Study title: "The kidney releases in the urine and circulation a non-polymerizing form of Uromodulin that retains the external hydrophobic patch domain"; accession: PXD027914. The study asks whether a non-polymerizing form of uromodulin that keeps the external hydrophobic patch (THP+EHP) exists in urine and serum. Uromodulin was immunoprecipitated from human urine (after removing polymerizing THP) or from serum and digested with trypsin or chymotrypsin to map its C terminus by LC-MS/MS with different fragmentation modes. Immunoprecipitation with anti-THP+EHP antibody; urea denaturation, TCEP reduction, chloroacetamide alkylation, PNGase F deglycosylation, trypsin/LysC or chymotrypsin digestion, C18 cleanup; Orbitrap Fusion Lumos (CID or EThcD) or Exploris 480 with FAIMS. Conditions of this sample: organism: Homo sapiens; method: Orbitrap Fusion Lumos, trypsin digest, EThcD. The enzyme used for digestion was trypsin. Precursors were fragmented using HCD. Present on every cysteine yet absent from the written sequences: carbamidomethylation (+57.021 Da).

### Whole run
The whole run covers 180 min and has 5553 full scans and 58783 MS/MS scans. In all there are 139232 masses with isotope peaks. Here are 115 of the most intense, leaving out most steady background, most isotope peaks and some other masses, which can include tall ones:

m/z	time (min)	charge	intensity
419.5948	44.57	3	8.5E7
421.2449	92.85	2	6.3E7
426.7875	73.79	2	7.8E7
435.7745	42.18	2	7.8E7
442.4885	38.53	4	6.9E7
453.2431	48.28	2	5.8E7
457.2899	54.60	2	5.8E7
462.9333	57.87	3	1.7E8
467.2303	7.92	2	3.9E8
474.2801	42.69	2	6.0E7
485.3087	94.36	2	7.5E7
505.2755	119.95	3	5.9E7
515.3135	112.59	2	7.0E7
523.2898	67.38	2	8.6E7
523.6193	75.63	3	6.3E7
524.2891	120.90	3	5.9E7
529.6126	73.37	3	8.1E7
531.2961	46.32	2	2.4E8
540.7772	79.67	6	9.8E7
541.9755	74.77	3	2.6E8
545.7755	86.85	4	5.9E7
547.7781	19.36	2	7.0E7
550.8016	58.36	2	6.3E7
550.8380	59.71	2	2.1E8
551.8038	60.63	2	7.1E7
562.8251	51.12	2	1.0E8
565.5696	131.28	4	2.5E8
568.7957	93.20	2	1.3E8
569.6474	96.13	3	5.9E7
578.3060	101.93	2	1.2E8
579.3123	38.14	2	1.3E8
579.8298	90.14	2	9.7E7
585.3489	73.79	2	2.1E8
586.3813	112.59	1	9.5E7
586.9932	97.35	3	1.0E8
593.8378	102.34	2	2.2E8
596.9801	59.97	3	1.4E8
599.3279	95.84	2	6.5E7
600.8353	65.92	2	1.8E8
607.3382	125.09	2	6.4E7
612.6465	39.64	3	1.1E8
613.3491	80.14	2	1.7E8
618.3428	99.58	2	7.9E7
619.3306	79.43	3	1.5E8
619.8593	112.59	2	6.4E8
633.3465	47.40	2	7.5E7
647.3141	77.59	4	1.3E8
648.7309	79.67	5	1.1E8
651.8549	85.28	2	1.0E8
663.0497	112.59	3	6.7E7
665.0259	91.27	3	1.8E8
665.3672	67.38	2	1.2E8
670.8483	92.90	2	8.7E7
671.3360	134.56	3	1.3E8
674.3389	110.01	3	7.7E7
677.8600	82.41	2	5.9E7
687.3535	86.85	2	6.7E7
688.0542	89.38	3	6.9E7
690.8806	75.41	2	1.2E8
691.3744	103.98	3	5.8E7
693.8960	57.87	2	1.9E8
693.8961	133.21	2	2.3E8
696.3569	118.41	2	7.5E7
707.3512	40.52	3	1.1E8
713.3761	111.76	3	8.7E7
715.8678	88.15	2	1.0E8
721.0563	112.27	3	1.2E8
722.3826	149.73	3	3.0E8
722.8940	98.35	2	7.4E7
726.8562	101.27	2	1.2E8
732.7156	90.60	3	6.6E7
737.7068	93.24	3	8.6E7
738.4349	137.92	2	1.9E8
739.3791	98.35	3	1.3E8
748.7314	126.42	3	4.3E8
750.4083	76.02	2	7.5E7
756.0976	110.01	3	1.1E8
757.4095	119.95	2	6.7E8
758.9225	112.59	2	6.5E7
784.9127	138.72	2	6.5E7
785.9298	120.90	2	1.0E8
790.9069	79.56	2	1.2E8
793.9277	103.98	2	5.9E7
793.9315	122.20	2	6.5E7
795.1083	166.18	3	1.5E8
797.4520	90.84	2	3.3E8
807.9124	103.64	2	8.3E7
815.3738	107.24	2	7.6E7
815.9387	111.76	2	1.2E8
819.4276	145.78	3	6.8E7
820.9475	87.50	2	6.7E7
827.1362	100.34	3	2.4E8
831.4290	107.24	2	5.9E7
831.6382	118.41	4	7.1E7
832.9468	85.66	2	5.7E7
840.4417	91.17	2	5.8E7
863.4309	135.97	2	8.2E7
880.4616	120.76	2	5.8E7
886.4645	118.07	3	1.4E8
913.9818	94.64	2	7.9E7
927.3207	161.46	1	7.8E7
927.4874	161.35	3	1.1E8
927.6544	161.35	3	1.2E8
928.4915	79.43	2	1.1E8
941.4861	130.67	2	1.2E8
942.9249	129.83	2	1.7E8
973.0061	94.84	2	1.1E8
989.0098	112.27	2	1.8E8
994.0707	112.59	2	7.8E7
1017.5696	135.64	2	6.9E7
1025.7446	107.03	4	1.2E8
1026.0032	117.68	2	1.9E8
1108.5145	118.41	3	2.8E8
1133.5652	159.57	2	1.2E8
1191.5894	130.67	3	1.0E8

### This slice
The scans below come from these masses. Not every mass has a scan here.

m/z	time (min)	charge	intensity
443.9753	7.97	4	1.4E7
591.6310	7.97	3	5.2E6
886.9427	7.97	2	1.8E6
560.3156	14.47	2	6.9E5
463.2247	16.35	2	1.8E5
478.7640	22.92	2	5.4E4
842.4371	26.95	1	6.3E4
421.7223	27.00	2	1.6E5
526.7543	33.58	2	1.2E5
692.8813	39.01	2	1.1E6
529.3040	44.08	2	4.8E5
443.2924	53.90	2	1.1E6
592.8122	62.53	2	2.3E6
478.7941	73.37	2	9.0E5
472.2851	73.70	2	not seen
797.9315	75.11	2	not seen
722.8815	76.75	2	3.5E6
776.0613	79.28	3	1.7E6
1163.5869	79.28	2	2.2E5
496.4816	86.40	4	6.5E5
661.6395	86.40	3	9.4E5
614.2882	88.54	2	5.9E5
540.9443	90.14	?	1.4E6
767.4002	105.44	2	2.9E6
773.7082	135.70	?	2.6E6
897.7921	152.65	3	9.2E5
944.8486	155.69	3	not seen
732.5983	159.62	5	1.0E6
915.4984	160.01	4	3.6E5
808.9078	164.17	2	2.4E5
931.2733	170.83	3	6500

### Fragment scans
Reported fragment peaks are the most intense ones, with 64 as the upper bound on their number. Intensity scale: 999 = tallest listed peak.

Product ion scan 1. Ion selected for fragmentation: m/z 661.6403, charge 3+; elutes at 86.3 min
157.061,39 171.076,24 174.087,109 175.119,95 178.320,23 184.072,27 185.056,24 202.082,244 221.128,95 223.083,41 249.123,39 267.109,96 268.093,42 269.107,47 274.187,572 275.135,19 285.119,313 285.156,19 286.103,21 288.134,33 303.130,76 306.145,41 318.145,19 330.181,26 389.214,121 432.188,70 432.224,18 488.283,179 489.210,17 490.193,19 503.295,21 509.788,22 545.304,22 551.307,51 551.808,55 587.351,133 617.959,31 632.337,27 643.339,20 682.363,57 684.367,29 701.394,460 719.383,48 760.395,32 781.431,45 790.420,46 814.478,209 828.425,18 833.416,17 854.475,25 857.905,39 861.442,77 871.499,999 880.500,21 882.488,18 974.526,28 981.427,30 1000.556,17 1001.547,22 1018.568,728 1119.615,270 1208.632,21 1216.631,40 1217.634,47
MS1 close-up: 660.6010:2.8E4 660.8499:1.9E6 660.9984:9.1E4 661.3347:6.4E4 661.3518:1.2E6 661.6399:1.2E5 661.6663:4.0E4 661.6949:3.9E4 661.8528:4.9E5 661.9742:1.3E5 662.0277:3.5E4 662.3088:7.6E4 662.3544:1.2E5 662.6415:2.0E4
Possible peptides:
1. MHDFEDAEQVVHQLER | high, 90%
Fragment annotation: 175.119: y1 | 545.304: y4 | 682.363: y5 | 781.431: y6 | 880.500: y7 | 1208.632: y10 | 857.905: y14^2+ | 617.959: y15^3+ | 269.107: b2
Probably co-isolated: NSTFGLNVVDVR, charge 2, m/z 660.85; its peaks: 202.082: b2 | 274.187: y2 | 303.130: b3 | 389.214: y3 | 488.283: y4 | 587.351: y5 | 701.394: y6 | 814.478: y7 | 833.416: b8 | 871.499: y8 | 1018.568: y9 | 1119.615: y10

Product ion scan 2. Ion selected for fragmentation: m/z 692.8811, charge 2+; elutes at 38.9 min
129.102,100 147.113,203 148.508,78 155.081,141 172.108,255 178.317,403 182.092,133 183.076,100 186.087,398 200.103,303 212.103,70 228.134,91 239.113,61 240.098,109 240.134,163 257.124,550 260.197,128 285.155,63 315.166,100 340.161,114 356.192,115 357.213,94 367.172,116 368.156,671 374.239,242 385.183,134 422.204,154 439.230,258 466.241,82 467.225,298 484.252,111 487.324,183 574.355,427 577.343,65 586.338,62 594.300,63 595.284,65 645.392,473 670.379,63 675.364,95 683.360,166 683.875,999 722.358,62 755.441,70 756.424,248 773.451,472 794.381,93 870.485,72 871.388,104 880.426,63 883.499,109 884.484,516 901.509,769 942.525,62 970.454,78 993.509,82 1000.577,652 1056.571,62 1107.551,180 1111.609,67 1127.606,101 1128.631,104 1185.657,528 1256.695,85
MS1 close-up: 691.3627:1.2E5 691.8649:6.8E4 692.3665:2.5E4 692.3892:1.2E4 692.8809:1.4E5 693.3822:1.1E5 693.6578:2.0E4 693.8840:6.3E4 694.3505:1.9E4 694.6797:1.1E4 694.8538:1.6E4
Possible peptides:
1. QAGQVQQASLNLK | very high, 99%
Fragment annotation: 147.113: y1 | 260.197: y2 | 374.239: y3 | 487.324: y4 | 574.355: y5 | 645.392: y6 | 773.451: y7 | 901.509: y8 | 1000.577: y9 | 1128.631: y10 | 1185.657: y11 | 1256.695: y12 | 200.103: b2 | 257.124: b3 | 385.183: b4 | 484.252: b5 | 129.102: y1-H2O | 357.213: y3-NH3 | 755.441: y7-H2O | 756.424: y7-NH3 | 883.499: y8-H2O | 884.484: y8-NH3 | 1111.609: y10-NH3 | 182.092: b2-H2O | 183.076: b2-NH3 | 239.113: b3-H2O | 240.098: b3-NH3 | 367.172: b4-H2O | 368.156: b4-NH3 | 466.241: b5-H2O | 467.225: b5-NH3 | 594.300: b6-H2O | 595.284: b6-NH3 | 722.358: b7-H2O | 794.381: b8-NH3 | 880.426: b9-H2O | 993.509: b10-H2O | 1107.551: b11-H2O | 172.108: a2 | 683.875: prec-H2O^2+ | 186.087: GQ internal | 228.134: QV internal | 285.155: GQV internal | 315.166: SLN internal | 356.192: QVQ internal

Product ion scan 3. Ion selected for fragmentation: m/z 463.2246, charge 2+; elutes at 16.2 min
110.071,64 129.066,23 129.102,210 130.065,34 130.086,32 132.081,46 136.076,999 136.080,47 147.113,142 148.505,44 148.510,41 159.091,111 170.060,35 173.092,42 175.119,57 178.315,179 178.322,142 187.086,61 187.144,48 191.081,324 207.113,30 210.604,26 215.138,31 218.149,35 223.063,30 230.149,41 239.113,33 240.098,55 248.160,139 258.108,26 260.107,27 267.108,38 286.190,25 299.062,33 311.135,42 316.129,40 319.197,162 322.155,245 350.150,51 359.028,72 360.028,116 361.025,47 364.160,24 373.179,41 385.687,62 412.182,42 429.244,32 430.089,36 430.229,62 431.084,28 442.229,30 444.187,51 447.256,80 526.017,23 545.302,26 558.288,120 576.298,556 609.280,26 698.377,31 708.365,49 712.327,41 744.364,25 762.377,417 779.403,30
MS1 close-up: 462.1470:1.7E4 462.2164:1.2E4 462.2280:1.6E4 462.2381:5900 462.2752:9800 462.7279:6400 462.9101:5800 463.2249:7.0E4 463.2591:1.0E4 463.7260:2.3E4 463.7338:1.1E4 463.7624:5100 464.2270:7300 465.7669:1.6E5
Possible peptides:
1. YWEQATK | very high, 99%
Fragment annotation: 147.113: y1 | 248.160: y2 | 319.197: y3 | 447.256: y4 | 576.298: y5 | 762.377: y6 | 350.150: b2 | 129.102: y1-H2O | 130.086: y1-NH3 | 230.149: y2-H2O | 429.244: y4-H2O | 430.229: y4-NH3 | 558.288: y5-H2O | 744.364: y6-H2O | 373.179: y6-NH3^2+ | 322.155: a2 | 173.092: AT internal | 240.098: EQ-H2O internal | 258.108: EQ internal | 316.129: WE internal | 444.187: WEQ internal | 136.076: immonium Y | 159.091: immonium W

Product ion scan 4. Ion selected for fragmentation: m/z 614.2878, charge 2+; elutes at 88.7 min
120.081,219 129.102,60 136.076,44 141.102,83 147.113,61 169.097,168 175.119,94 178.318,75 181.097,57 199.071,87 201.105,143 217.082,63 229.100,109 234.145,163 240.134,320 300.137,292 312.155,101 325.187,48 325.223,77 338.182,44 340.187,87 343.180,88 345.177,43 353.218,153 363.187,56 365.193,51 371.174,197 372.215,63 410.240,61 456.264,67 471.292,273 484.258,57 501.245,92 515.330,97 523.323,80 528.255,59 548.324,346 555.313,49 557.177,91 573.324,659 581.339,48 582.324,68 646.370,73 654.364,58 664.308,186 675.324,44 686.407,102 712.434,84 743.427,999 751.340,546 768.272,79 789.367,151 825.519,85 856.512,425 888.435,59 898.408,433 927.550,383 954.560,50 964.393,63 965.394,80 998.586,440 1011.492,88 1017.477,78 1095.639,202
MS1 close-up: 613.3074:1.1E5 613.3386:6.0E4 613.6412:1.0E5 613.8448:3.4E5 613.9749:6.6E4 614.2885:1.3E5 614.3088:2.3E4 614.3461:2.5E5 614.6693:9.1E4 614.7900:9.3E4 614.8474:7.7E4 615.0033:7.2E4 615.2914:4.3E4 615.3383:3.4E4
Possible peptides:
1. ESLFSYYYR | very high, 99%
Fragment annotation: 175.119: y1 | 338.182: y2 | 501.245: y3 | 664.308: y4 | 751.340: y5 | 898.408: y6 | 1011.492: y7 | 217.082: b2 | 199.071: b2-H2O | 312.155: b3-H2O | 120.081: immonium F | 136.076: immonium Y

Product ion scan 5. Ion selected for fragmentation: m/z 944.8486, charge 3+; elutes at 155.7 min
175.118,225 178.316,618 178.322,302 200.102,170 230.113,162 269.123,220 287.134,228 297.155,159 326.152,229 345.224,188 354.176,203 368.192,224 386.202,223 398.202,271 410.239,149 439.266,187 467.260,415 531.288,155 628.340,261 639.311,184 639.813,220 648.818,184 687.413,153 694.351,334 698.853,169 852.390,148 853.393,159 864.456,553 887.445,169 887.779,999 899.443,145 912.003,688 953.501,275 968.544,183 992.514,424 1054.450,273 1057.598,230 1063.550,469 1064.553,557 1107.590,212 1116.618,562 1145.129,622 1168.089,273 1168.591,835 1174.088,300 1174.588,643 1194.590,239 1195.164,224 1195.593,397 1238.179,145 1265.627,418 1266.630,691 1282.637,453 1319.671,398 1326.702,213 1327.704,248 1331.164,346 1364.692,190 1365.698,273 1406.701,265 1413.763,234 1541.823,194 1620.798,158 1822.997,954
Possible peptides:
1. SAAQSVGPQALPALQEQVEQILAEAKR | low, 45%
2. SAAQSVGPQALPALQEQVEQIIAEAKR | low, 45%
The I/L forms fit the peaks equally well.
Fragment annotation (first sequence): 175.118: y1 | 687.413: y6 | 1057.598: y9 | 1413.763: y12 | 1541.823: y13 | 1822.997: y16 | 912.003: y16^2+ | 968.544: y17^2+ | 1116.618: y20^2+ | 1145.129: y21^2+ | 1238.179: y23^2+ | 230.113: b3 | 992.514: b11-H2O | 269.123: AQS-H2O internal | 287.134: AQS internal | 297.155: PQA internal | 354.176: GPQA internal | 386.202: AQSV internal | 410.239: PQAL internal

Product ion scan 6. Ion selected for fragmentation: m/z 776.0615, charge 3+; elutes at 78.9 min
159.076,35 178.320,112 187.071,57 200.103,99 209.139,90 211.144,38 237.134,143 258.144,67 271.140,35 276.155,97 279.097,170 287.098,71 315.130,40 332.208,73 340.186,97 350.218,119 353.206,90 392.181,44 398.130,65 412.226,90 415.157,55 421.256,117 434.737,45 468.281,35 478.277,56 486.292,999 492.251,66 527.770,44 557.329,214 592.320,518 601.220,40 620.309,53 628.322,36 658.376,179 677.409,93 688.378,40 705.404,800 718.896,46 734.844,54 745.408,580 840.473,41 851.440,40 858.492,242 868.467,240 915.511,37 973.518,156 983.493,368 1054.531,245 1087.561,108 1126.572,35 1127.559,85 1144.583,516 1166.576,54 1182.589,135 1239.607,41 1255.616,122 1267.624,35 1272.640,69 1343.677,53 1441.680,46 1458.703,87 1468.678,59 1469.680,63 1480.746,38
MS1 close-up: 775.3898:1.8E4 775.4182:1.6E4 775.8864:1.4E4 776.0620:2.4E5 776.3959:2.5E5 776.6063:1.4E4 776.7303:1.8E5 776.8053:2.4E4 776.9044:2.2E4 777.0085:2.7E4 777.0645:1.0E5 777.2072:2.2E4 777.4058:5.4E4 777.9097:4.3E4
Possible peptides:
1. HVIAGNLYDAQGNDLSTAPLEK | very high, 99%
Fragment annotation: 276.155: y2 | 486.292: y4 | 557.329: y5 | 658.376: y6 | 745.408: y7 | 858.492: y8 | 973.518: y9 | 1087.561: y10 | 1144.583: y11 | 1272.640: y12 | 1343.677: y13 | 1458.703: y14 | 237.134: b2 | 350.218: b3 | 421.256: b4 | 478.277: b5 | 592.320: b6 | 705.404: b7 | 353.206: b7^2+ | 868.467: b8 | 434.737: b8^2+ | 983.493: b9 | 492.251: b9^2+ | 1054.531: b10 | 527.770: b10^2+ | 1182.589: b11 | 1239.607: b12 | 620.309: b12^2+ | 1468.678: b14 | 734.844: b14^2+ | 258.144: y2-H2O | 468.281: y4-H2O | 1126.572: y11-H2O | 1127.559: y11-NH3 | 1255.616: y12-NH3 | 1441.680: y14-NH3 | 332.208: b3-H2O | 688.378: b7-NH3 | 851.440: b8-NH3 | 209.139: a2 | 677.409: a7 | 840.473: a8 | 159.076: DA-CO internal | 187.071: DA internal | 200.103: AQ internal | 211.144: PL internal | 279.097: YD internal | 287.098: GND internal | 315.130: DAQ internal | 340.186: PLE internal | 392.181: LYD internal | 415.157: QGND internal | 1469.680: b14 isotope

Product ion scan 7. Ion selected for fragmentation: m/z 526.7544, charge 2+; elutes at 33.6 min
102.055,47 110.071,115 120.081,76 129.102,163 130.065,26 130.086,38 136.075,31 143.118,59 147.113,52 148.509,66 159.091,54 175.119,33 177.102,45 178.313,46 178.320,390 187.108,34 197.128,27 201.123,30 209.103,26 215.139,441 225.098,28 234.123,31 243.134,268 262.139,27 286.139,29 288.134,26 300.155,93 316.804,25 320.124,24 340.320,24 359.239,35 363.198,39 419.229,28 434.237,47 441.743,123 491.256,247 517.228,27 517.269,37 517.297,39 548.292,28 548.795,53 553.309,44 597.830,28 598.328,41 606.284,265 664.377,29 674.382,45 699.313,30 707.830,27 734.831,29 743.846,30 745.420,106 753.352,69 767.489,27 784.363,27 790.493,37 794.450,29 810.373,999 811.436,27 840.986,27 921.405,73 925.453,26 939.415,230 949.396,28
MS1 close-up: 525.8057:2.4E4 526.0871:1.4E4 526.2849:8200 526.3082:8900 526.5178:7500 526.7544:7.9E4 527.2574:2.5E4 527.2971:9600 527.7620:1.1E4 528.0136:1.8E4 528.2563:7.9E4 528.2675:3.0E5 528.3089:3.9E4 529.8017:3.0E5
Possible peptides:
1. LEGFDGATSR | very high, 99%
Fragment annotation: 175.119: y1 | 363.198: y3 | 434.237: y4 | 491.256: y5 | 606.284: y6 | 753.352: y7 | 810.373: y8 | 939.415: y9 | 243.134: b2 | 300.155: b3 | 921.405: y9-H2O | 215.139: a2 | 320.124: GFD internal | 102.055: immonium E | 120.081: immonium F

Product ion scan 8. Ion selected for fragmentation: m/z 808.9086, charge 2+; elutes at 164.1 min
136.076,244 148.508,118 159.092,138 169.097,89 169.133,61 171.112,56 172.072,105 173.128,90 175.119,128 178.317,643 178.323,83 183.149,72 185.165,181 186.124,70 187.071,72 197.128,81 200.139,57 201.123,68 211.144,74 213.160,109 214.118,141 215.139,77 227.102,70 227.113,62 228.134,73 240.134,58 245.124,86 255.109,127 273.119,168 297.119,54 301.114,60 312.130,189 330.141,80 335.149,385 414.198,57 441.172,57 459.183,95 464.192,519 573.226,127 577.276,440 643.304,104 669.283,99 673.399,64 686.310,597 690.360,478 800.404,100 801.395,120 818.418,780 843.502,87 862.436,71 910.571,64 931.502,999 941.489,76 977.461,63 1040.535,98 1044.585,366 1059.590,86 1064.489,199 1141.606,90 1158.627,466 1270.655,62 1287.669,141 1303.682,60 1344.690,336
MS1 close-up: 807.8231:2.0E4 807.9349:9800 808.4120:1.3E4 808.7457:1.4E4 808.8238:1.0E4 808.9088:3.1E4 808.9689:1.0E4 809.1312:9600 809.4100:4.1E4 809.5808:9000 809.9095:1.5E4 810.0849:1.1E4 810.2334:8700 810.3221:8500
Possible peptides:
1. [+43.0058]-GATGENLLQLLECR | moderate, 80%
Fragment annotation: 175.119: y1 | 335.149: y2 | 464.192: y3 | 577.276: y4 | 690.360: y5 | 818.418: y6 | 931.502: y7 | 1044.585: y8 | 1158.627: y9 | 1287.669: y10 | 1344.690: y11 | 172.072: b2 | 273.119: b3 | 330.141: b4 | 459.183: b5 | 573.226: b6 | 686.310: b7 | 1040.535: b10 | 801.395: y6-NH3 | 1141.606: y9-NH3 | 1270.655: y10-NH3 | 255.109: b3-H2O | 312.130: b4-H2O | 441.172: b5-H2O | 669.283: b7-NH3 | 245.124: a3 | 187.071: GE internal | 200.139: NL-CO internal | 228.134: NL internal | 301.114: GEN internal | 414.198: GENL internal

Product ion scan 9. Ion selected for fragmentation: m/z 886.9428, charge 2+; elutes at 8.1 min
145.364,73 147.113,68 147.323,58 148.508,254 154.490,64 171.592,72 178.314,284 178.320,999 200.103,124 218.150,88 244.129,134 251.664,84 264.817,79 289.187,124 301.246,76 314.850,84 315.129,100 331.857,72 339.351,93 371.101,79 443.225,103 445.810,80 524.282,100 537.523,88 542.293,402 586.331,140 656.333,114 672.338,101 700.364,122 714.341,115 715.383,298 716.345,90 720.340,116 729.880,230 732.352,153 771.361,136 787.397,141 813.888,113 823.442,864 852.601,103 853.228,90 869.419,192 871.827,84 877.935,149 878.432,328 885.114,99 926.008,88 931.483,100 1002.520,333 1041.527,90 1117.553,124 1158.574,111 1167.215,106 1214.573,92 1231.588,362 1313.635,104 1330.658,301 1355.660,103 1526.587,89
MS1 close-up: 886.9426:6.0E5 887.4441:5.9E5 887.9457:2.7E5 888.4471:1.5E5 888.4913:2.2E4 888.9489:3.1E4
Possible peptides:
1. AQDKVNDAAKENAEAAK | very high, 99%
Fragment annotation: 147.113: y1 | 218.150: y2 | 289.187: y3 | 732.352: y7 | 931.483: y9 | 1002.520: y10 | 1117.553: y11 | 1231.588: y12 | 1330.658: y13 | 729.880: y14^2+ | 787.397: y15^2+ | 200.103: b2 | 315.129: b3 | 443.225: b4 | 542.293: b5 | 656.333: b6 | 771.361: b7 | 1041.527: b10 | 1355.660: b13 | 813.888: b16^2+ | 714.341: y7-H2O | 1214.573: y12-NH3 | 1313.635: y13-NH3 | 524.282: b5-H2O | 877.935: prec-H2O^2+ | 878.432: prec-NH3^2+ | 244.129: DK internal

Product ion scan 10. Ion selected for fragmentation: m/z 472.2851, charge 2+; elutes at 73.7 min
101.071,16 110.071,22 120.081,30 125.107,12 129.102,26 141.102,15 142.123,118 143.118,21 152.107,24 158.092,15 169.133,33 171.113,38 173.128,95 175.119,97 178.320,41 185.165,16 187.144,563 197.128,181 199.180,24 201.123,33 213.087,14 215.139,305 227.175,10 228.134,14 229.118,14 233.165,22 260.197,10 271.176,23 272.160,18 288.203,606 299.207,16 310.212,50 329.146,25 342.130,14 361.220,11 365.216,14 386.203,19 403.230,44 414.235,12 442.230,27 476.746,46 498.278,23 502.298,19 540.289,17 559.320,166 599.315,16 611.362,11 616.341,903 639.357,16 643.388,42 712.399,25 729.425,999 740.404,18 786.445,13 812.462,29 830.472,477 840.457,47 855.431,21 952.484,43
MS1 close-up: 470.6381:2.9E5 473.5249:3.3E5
Possible peptides:
1. ITLGGVDLR | low, 45%
2. ITLGGVDIR | low, 45%
The I/L forms fit the peaks equally well.
Fragment annotation (first sequence): 175.119: y1 | 288.203: y2 | 403.230: y3 | 502.298: y4 | 559.320: y5 | 616.341: y6 | 729.425: y7 | 365.216: y7^2+ | 830.472: y8 | 215.139: b2 | 158.092: y1-NH3 | 271.176: y2-NH3 | 386.203: y3-NH3 | 599.315: y6-NH3 | 712.399: y7-NH3 | 812.462: y8-H2O | 197.128: b2-H2O | 310.212: b3-H2O | 187.144: a2 | 143.118: LG-CO internal | 171.113: LG internal | 201.123: DL-CO internal | 228.134: LGG internal | 229.118: DL internal | 272.160: TLG internal | 329.146: GGVD internal

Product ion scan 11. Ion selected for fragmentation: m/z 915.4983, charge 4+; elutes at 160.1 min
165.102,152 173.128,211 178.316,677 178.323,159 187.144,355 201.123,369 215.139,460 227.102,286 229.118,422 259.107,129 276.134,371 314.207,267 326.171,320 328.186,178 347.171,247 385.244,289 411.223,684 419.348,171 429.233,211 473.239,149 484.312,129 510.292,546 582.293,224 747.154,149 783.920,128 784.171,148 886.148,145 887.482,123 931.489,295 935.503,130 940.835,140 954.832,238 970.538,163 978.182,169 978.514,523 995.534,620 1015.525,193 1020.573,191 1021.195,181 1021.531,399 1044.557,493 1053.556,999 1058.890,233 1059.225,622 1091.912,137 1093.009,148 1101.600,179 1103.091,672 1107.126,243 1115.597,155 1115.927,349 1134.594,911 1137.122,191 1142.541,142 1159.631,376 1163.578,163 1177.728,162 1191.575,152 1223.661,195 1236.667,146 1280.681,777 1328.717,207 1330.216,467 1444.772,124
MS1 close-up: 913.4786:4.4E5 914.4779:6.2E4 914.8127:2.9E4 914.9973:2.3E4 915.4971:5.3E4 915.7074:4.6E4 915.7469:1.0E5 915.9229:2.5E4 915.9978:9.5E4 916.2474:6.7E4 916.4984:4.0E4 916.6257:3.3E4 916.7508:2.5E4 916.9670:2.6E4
Possible peptides:
1. DLVTVFPEVVNQIVPFTLRPDESKPHGIDIQR | high, 90%
Fragment annotation: 935.503: y8 | 931.489: y16^2+ | 1053.556: y18^2+ | 1103.091: y19^2+ | 1159.631: y20^2+ | 1223.661: y21^2+ | 1280.681: y22^2+ | 1330.216: y23^2+ | 995.534: y26^3+ | 1044.557: y27^3+ | 229.118: b2 | 328.186: b3 | 429.233: b4 | 411.223: b4-H2O | 510.292: b5-H2O | 201.123: a2 | 314.207: LVT internal | 326.171: PEV internal | 473.239: VFPE internal

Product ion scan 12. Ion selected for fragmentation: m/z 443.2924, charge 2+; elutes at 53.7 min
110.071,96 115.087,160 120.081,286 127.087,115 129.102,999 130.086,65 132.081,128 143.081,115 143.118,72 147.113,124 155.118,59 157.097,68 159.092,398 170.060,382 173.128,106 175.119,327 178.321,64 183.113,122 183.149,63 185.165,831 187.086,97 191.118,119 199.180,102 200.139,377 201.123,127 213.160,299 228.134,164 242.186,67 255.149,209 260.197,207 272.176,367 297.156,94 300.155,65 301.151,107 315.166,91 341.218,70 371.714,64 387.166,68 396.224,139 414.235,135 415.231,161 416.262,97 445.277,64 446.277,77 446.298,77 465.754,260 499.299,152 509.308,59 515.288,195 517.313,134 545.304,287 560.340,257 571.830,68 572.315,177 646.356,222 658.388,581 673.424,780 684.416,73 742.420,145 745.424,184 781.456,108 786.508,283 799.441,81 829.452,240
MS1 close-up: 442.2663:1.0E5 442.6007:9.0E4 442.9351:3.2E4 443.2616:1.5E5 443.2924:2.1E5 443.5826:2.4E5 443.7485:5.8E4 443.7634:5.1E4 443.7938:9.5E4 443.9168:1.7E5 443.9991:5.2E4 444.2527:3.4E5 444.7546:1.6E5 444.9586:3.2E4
Possible peptides:
1. VLINSVIK | very high, 99%
Fragment annotation: 147.113: y1 | 260.197: y2 | 446.298: y4 | 560.340: y5 | 673.424: y6 | 786.508: y7 | 213.160: b2 | 129.102: y1-H2O | 130.086: y1-NH3 | 242.186: y2-H2O | 509.308: b5-H2O | 185.165: a2 | 297.156: INS-H2O internal | 301.151: NSV internal | 315.166: INS internal | 341.218: LIN internal | 414.235: INSV internal
Probably co-isolated: AAVEAWLK, charge 2, m/z 444.25; its peaks: 143.081: b2 | 446.277: y3 | 517.313: y4 | 646.356: y5 | 745.424: y6

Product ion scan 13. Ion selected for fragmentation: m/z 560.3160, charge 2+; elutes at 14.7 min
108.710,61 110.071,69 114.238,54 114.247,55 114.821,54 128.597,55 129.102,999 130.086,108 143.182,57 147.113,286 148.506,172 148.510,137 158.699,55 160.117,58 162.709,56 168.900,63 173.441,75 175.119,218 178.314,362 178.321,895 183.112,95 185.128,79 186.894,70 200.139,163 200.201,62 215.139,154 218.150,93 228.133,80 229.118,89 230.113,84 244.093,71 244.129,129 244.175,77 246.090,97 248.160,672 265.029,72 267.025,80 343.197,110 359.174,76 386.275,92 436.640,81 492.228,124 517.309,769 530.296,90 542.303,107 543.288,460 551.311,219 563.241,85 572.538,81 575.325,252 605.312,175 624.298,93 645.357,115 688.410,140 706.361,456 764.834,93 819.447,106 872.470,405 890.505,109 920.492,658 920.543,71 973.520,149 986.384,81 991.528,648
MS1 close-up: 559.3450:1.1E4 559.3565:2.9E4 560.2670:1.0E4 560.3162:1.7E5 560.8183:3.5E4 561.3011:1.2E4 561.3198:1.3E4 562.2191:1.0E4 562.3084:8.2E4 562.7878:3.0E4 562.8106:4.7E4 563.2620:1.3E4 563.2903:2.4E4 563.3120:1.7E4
Possible peptides:
1. KATITLEDTK | very high, 99%
Fragment annotation: 147.113: y1 | 248.160: y2 | 492.228: y4 | 605.312: y5 | 706.361: y6 | 819.447: y7 | 920.492: y8 | 991.528: y9 | 200.139: b2 | 872.470: b8 | 973.520: b9 | 129.102: y1-H2O | 130.086: y1-NH3 | 183.112: b2-NH3 | 551.311: prec-H2O^2+

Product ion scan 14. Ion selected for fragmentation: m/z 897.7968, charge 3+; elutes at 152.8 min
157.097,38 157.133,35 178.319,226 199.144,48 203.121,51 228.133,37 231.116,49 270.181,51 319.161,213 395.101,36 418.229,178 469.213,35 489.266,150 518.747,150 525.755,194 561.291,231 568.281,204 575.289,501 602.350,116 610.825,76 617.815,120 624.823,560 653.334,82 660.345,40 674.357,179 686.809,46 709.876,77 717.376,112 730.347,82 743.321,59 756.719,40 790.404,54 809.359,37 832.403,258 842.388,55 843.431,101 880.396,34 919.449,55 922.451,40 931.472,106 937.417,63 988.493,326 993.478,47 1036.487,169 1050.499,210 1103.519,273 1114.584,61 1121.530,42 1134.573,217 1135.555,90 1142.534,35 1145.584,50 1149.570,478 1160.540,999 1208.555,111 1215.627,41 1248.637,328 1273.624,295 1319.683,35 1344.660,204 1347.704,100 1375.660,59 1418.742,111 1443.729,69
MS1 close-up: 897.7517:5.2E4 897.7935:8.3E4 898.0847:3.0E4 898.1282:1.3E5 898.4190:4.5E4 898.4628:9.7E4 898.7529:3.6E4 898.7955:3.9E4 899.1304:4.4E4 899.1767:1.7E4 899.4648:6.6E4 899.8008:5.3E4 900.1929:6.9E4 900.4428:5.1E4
Possible peptides:
1. LPSGLGHEMAGVVVALGDGVDDLAVGDK | very high, 99%
Fragment annotation: 319.161: y3 | 418.229: y4 | 489.266: y5 | 602.350: y6 | 717.376: y7 | 832.403: y8 | 931.472: y9 | 988.493: y10 | 1103.519: y11 | 1160.540: y12 | 1273.624: y13 | 1344.660: y14 | 1443.729: y15 | 922.451: b9 | 993.478: b10 | 1050.499: b11 | 525.755: b11^2+ | 1149.570: b12 | 575.289: b12^2+ | 1248.637: b13 | 624.823: b13^2+ | 1347.704: b14 | 674.357: b14^2+ | 1418.742: b15 | 709.876: b15^2+ | 1215.627: b26^2+ | 1142.534: y12-H2O | 843.431: b18-H2O^2+ | 270.181: a3 | 157.097: GV internal | 199.144: VV internal | 228.133: GLG internal

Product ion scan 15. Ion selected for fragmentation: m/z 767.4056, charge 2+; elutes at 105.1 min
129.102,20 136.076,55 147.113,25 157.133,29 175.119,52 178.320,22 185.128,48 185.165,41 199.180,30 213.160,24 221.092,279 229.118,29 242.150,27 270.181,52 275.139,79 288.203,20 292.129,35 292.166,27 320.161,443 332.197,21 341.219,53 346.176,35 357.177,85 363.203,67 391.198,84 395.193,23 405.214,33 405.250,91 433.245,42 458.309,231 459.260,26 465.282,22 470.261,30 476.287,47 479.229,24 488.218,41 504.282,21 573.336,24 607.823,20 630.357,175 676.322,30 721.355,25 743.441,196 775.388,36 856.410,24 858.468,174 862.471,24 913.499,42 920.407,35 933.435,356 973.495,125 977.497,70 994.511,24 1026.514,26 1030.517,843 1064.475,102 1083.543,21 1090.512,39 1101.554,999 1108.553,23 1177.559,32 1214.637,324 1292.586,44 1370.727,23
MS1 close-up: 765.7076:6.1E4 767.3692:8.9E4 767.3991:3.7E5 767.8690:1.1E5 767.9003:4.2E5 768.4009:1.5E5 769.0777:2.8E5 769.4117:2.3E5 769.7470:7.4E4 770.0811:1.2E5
Possible peptides:
1. YGVIAGDDIGDGLIR | high, 90%
Fragment annotation: 175.119: y1 | 288.203: y2 | 458.309: y4 | 573.336: y5 | 630.357: y6 | 743.441: y7 | 858.468: y8 | 973.495: y9 | 1030.517: y10 | 1101.554: y11 | 1214.637: y12 | 607.823: y12^2+ | 1370.727: y14 | 221.092: b2 | 320.161: b3 | 433.245: b4 | 504.282: b5 | 1083.543: y11-H2O | 292.166: a3 | 405.250: a4 | 476.287: a5 | 157.133: IA-CO internal | 185.128: IA internal | 185.165: VI-CO internal | 213.160: VI internal | 229.118: DI internal | 242.150: IAG internal | 270.181: GVI internal | 341.219: GVIA internal | 357.177: IAGD internal | 136.076: immonium Y

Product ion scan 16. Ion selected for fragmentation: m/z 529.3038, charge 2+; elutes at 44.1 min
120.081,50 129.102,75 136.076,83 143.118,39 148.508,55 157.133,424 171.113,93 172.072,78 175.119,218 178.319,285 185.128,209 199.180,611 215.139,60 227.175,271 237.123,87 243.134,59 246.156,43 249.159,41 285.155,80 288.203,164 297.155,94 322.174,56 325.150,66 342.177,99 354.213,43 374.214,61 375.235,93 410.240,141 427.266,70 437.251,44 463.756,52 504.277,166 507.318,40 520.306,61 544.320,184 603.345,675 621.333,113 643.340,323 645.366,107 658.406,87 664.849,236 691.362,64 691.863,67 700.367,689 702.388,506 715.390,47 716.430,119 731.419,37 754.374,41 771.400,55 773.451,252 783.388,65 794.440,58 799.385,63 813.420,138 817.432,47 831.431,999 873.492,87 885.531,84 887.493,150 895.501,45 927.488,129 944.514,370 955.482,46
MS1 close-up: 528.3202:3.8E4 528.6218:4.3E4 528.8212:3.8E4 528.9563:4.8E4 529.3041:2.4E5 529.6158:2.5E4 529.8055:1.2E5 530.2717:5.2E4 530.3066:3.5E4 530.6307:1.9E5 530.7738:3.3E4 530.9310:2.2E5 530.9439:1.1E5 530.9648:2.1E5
Possible peptides:
1. LGNGIVETVR | very high, 99%
Fragment annotation: 175.119: y1 | 375.235: y3 | 504.277: y4 | 603.345: y5 | 716.430: y6 | 773.451: y7 | 887.493: y8 | 944.514: y9 | 171.113: b2 | 285.155: b3 | 342.177: b4 | 927.488: y9-NH3 | 463.756: y9-H2O^2+ | 325.150: b4-NH3 | 437.251: b5-H2O | 143.118: a2

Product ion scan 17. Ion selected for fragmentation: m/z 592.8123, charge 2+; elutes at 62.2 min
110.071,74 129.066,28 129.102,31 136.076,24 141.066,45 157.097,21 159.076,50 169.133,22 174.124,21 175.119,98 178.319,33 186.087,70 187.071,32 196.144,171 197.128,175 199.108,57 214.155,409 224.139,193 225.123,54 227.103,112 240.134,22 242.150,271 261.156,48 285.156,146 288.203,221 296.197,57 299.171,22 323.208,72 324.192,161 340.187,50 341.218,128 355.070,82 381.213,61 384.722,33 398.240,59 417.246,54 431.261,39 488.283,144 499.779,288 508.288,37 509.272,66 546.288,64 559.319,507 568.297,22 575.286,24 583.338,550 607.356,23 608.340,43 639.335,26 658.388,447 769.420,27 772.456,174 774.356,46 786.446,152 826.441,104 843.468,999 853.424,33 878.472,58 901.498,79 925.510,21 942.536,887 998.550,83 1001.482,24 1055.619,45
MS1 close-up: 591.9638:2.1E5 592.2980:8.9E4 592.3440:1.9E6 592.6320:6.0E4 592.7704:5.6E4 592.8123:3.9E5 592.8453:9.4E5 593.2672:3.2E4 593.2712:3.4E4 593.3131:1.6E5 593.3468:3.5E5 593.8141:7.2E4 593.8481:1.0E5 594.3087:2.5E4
Possible peptides:
1. GEPELLDAVNK | high, 90%
Fragment annotation: 261.156: y2 | 431.261: y4 | 546.288: y5 | 772.456: y7 | 901.498: y8 | 998.550: y9 | 499.779: y9^2+ | 187.071: b2 | 639.335: b6 | 129.102: y1-H2O | 159.076: a2

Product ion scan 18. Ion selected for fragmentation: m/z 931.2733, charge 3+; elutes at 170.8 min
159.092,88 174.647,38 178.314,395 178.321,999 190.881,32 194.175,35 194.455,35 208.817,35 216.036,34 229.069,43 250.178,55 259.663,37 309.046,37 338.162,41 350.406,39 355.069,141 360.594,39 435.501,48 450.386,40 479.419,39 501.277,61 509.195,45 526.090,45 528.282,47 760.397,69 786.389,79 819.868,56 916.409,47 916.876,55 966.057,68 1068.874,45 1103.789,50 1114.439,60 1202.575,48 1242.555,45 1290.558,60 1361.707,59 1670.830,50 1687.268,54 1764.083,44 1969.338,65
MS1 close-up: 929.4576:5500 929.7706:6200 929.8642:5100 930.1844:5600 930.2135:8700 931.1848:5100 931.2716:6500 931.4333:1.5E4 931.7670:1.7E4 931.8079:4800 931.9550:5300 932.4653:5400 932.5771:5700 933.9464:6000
Possible peptides: not identified

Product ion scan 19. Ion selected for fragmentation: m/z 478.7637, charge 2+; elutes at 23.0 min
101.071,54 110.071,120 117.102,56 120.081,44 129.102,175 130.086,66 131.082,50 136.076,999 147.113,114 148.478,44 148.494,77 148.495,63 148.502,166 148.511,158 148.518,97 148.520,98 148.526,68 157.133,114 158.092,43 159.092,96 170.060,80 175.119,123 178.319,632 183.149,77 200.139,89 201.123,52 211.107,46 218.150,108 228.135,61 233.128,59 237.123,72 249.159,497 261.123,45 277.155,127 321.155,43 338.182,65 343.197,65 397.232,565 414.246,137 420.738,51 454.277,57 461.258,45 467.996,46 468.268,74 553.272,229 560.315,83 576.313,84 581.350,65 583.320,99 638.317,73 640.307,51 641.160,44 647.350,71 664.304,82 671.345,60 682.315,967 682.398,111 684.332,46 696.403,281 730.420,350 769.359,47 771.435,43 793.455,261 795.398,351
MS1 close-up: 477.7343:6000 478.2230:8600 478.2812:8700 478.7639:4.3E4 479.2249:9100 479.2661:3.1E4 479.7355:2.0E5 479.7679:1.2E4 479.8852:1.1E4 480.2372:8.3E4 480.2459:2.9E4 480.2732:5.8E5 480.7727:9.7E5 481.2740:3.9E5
Possible peptides:
1. YPLEHVAK | very high, 99%
Fragment annotation: 147.113: y1 | 218.150: y2 | 454.277: y4 | 583.320: y5 | 696.403: y6 | 793.455: y7 | 397.232: y7^2+ | 261.123: b2 | 640.307: b5 | 129.102: y1-H2O | 130.086: y1-NH3 | 200.139: y2-H2O | 201.123: y2-NH3 | 233.128: a2 | 576.313: PLEHV internal | 647.350: PLEHVA internal | 110.071: immonium H | 136.076: immonium Y

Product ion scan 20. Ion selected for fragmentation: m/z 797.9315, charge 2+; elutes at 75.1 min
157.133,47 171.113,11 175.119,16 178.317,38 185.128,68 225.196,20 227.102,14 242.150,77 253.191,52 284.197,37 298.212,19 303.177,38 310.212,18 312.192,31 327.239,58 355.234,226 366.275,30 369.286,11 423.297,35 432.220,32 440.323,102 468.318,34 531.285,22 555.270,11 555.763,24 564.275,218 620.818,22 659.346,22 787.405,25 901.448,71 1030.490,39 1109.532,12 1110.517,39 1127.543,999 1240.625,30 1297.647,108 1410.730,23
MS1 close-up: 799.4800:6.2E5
Possible peptides:
1. ALLGLPENQQVEGAR | very high, 99%
Fragment annotation: 175.119: y1 | 303.177: y3 | 432.220: y4 | 531.285: y5 | 659.346: y6 | 787.405: y7 | 901.448: y8 | 1030.490: y9 | 1127.543: y10 | 564.275: y10^2+ | 1240.625: y11 | 620.818: y11^2+ | 1297.647: y12 | 1410.730: y13 | 185.128: b2 | 298.212: b3 | 355.234: b4 | 468.318: b5 | 1109.532: y10-H2O | 1110.517: y10-NH3 | 555.270: y10-H2O^2+ | 555.763: y10-NH3^2+ | 157.133: a2 | 327.239: a4 | 440.323: a5 | 171.113: LG internal | 227.102: PE internal | 284.197: LLG internal

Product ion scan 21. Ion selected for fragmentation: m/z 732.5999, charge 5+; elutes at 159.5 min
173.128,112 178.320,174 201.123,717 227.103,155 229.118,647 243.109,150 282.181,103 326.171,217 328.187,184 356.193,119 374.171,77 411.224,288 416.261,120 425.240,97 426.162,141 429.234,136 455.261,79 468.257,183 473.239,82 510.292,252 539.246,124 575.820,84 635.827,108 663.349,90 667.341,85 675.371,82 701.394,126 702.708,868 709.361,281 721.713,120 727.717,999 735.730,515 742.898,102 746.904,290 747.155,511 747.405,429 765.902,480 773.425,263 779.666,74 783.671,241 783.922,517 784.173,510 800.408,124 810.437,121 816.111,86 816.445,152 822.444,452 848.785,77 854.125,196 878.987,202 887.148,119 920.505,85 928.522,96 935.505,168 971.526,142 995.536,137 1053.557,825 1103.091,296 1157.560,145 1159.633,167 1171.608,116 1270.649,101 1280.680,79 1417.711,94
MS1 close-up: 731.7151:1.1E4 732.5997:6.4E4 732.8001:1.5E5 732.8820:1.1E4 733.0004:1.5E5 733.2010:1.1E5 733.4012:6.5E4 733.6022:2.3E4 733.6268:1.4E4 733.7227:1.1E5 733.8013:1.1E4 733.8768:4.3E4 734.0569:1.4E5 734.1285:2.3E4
The same neutral mass as scan 11, in a different charge state. Recurring here: scan 11's b3, b4, y8, y18^2+, y19^2+, y20^2+, y22^2+ and y26^3+.
Possible peptides:
1. DLVTVFPEVVNQIVPFTLRPDESKPHGIDIQR | high, 90%
Fragment annotation: 416.261: y3 | 701.394: y6 | 935.505: y8 | 468.257: y8^2+ | 575.820: y10^2+ | 1053.557: y18^2+ | 702.708: y18^3+ | 1103.091: y19^2+ | 735.730: y19^3+ | 1159.633: y20^2+ | 773.425: y20^3+ | 816.111: y21^3+ | 1280.680: y22^2+ | 854.125: y22^3+ | 887.148: y23^3+ | 995.536: y26^3+ | 229.118: b2 | 328.187: b3 | 429.234: b4 | 675.371: b6 | 411.224: b4-H2O | 510.292: b5-H2O | 201.123: a2 | 227.103: PE internal | 243.109: NQ internal | 326.171: PEV internal | 356.193: NQI internal | 374.171: FPE internal | 425.240: PEVV internal | 455.261: VNQI internal | 473.239: VFPE internal | 667.341: PEVVNQ internal | 816.445: y21^3+ isotope

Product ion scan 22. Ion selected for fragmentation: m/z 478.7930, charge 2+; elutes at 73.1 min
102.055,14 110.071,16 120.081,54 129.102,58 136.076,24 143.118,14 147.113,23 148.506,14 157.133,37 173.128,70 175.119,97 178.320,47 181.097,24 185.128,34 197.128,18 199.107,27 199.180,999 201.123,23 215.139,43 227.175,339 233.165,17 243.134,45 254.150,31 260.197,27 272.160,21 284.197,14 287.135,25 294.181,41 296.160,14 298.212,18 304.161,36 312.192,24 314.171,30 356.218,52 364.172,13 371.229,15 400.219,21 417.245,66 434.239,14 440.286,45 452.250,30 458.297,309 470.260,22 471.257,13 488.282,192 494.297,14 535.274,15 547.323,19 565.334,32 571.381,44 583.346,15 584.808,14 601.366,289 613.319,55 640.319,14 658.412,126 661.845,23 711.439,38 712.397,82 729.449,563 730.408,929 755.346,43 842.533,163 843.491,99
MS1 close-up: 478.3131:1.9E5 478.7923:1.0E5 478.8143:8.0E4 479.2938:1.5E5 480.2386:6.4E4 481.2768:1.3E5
Possible peptides:
1. LIELALER | very high, 98%
Fragment annotation: 175.119: y1 | 304.161: y2 | 417.245: y3 | 488.282: y4 | 601.366: y5 | 730.408: y6 | 843.491: y7 | 227.175: b2 | 356.218: b3 | 287.135: y2-NH3 | 400.219: y3-NH3 | 471.257: y4-NH3 | 712.397: y6-H2O | 199.180: a2 | 157.133: LA-CO internal | 185.128: LA internal | 215.139: IE-CO internal | 243.134: IE internal | 296.160: ELA-H2O internal | 314.171: ELA internal | 102.055: immonium E
Probably co-isolated: ILASLPTIK, charge 2, m/z 478.31; its peaks: 147.113: y1 | 260.197: y2 | 298.212: b3 | 458.297: y4 | 571.381: y5 | 658.412: y6 | 729.449: y7 | 842.533: y8

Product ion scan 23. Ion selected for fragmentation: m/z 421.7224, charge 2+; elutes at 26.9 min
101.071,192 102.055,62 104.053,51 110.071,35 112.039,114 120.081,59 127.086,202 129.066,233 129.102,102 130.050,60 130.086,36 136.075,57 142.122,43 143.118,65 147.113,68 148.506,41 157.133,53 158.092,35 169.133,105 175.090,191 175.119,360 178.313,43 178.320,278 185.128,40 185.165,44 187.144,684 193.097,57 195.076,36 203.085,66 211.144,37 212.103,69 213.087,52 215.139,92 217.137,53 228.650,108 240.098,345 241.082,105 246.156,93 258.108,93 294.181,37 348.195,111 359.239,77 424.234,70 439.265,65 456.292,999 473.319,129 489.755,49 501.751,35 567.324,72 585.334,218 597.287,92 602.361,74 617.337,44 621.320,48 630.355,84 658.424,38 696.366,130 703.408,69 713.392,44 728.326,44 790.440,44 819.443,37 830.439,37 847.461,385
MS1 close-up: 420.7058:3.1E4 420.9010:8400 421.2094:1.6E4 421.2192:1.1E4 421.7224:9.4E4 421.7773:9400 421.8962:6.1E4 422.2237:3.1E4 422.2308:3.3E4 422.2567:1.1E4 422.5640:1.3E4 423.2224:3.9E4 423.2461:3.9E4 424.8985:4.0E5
Possible peptides:
1. [+42.0106]-SQEPLAR | very high, 99%
Fragment annotation: 175.119: y1 | 246.156: y2 | 359.239: y3 | 456.292: y4 | 228.650: y4^2+ | 585.334: y5 | 713.392: y6 | 130.050: b1 | 258.108: b2 | 597.287: b5 | 158.092: y1-NH3 | 439.265: y4-NH3 | 567.324: y5-H2O | 696.366: y6-NH3 | 348.195: y6-H2O^2+ | 240.098: b2-H2O | 241.082: b2-NH3 | 102.055: a1 | 157.133: LA-CO internal | 185.128: LA internal | 211.144: PL internal | 101.071: immonium Q

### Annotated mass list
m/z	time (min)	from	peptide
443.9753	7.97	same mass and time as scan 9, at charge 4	AQDKVNDAAKENAEAAK
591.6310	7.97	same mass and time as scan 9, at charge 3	AQDKVNDAAKENAEAAK
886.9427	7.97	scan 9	AQDKVNDAAKENAEAAK
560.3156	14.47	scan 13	KATITLEDTK
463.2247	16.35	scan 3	YWEQATK
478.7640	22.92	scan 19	YPLEHVAK
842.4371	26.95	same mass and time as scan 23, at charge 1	[+42.0106]-SQEPLAR
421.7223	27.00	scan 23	[+42.0106]-SQEPLAR
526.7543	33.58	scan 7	LEGFDGATSR
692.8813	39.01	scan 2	QAGQVQQASLNLK
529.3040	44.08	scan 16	LGNGIVETVR
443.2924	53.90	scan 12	VLINSVIK
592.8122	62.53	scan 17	GEPELLDAVNK
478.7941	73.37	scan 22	LIELALER
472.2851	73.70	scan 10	ITLGGVDLR (I or L uncertain)
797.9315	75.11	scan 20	ALLGLPENQQVEGAR
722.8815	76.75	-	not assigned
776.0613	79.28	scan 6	HVIAGNLYDAQGNDLSTAPLEK
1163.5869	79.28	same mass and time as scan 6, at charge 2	HVIAGNLYDAQGNDLSTAPLEK
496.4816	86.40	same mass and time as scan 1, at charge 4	MHDFEDAEQVVHQLER
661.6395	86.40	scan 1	MHDFEDAEQVVHQLER
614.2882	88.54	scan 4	ESLFSYYYR
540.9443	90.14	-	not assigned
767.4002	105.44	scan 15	YGVIAGDDIGDGLIR
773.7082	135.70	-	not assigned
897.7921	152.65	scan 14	LPSGLGHEMAGVVVALGDGVDDLAVGDK
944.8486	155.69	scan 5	SAAQSVGPQALPALQEQVEQILAEAKR (I or L uncertain)
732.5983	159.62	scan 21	DLVTVFPEVVNQIVPFTLRPDESKPHGIDIQR
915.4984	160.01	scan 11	DLVTVFPEVVNQIVPFTLRPDESKPHGIDIQR
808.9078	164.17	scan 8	[+43.0058]-GATGENLLQLLECR (uncertain)
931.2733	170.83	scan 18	not assigned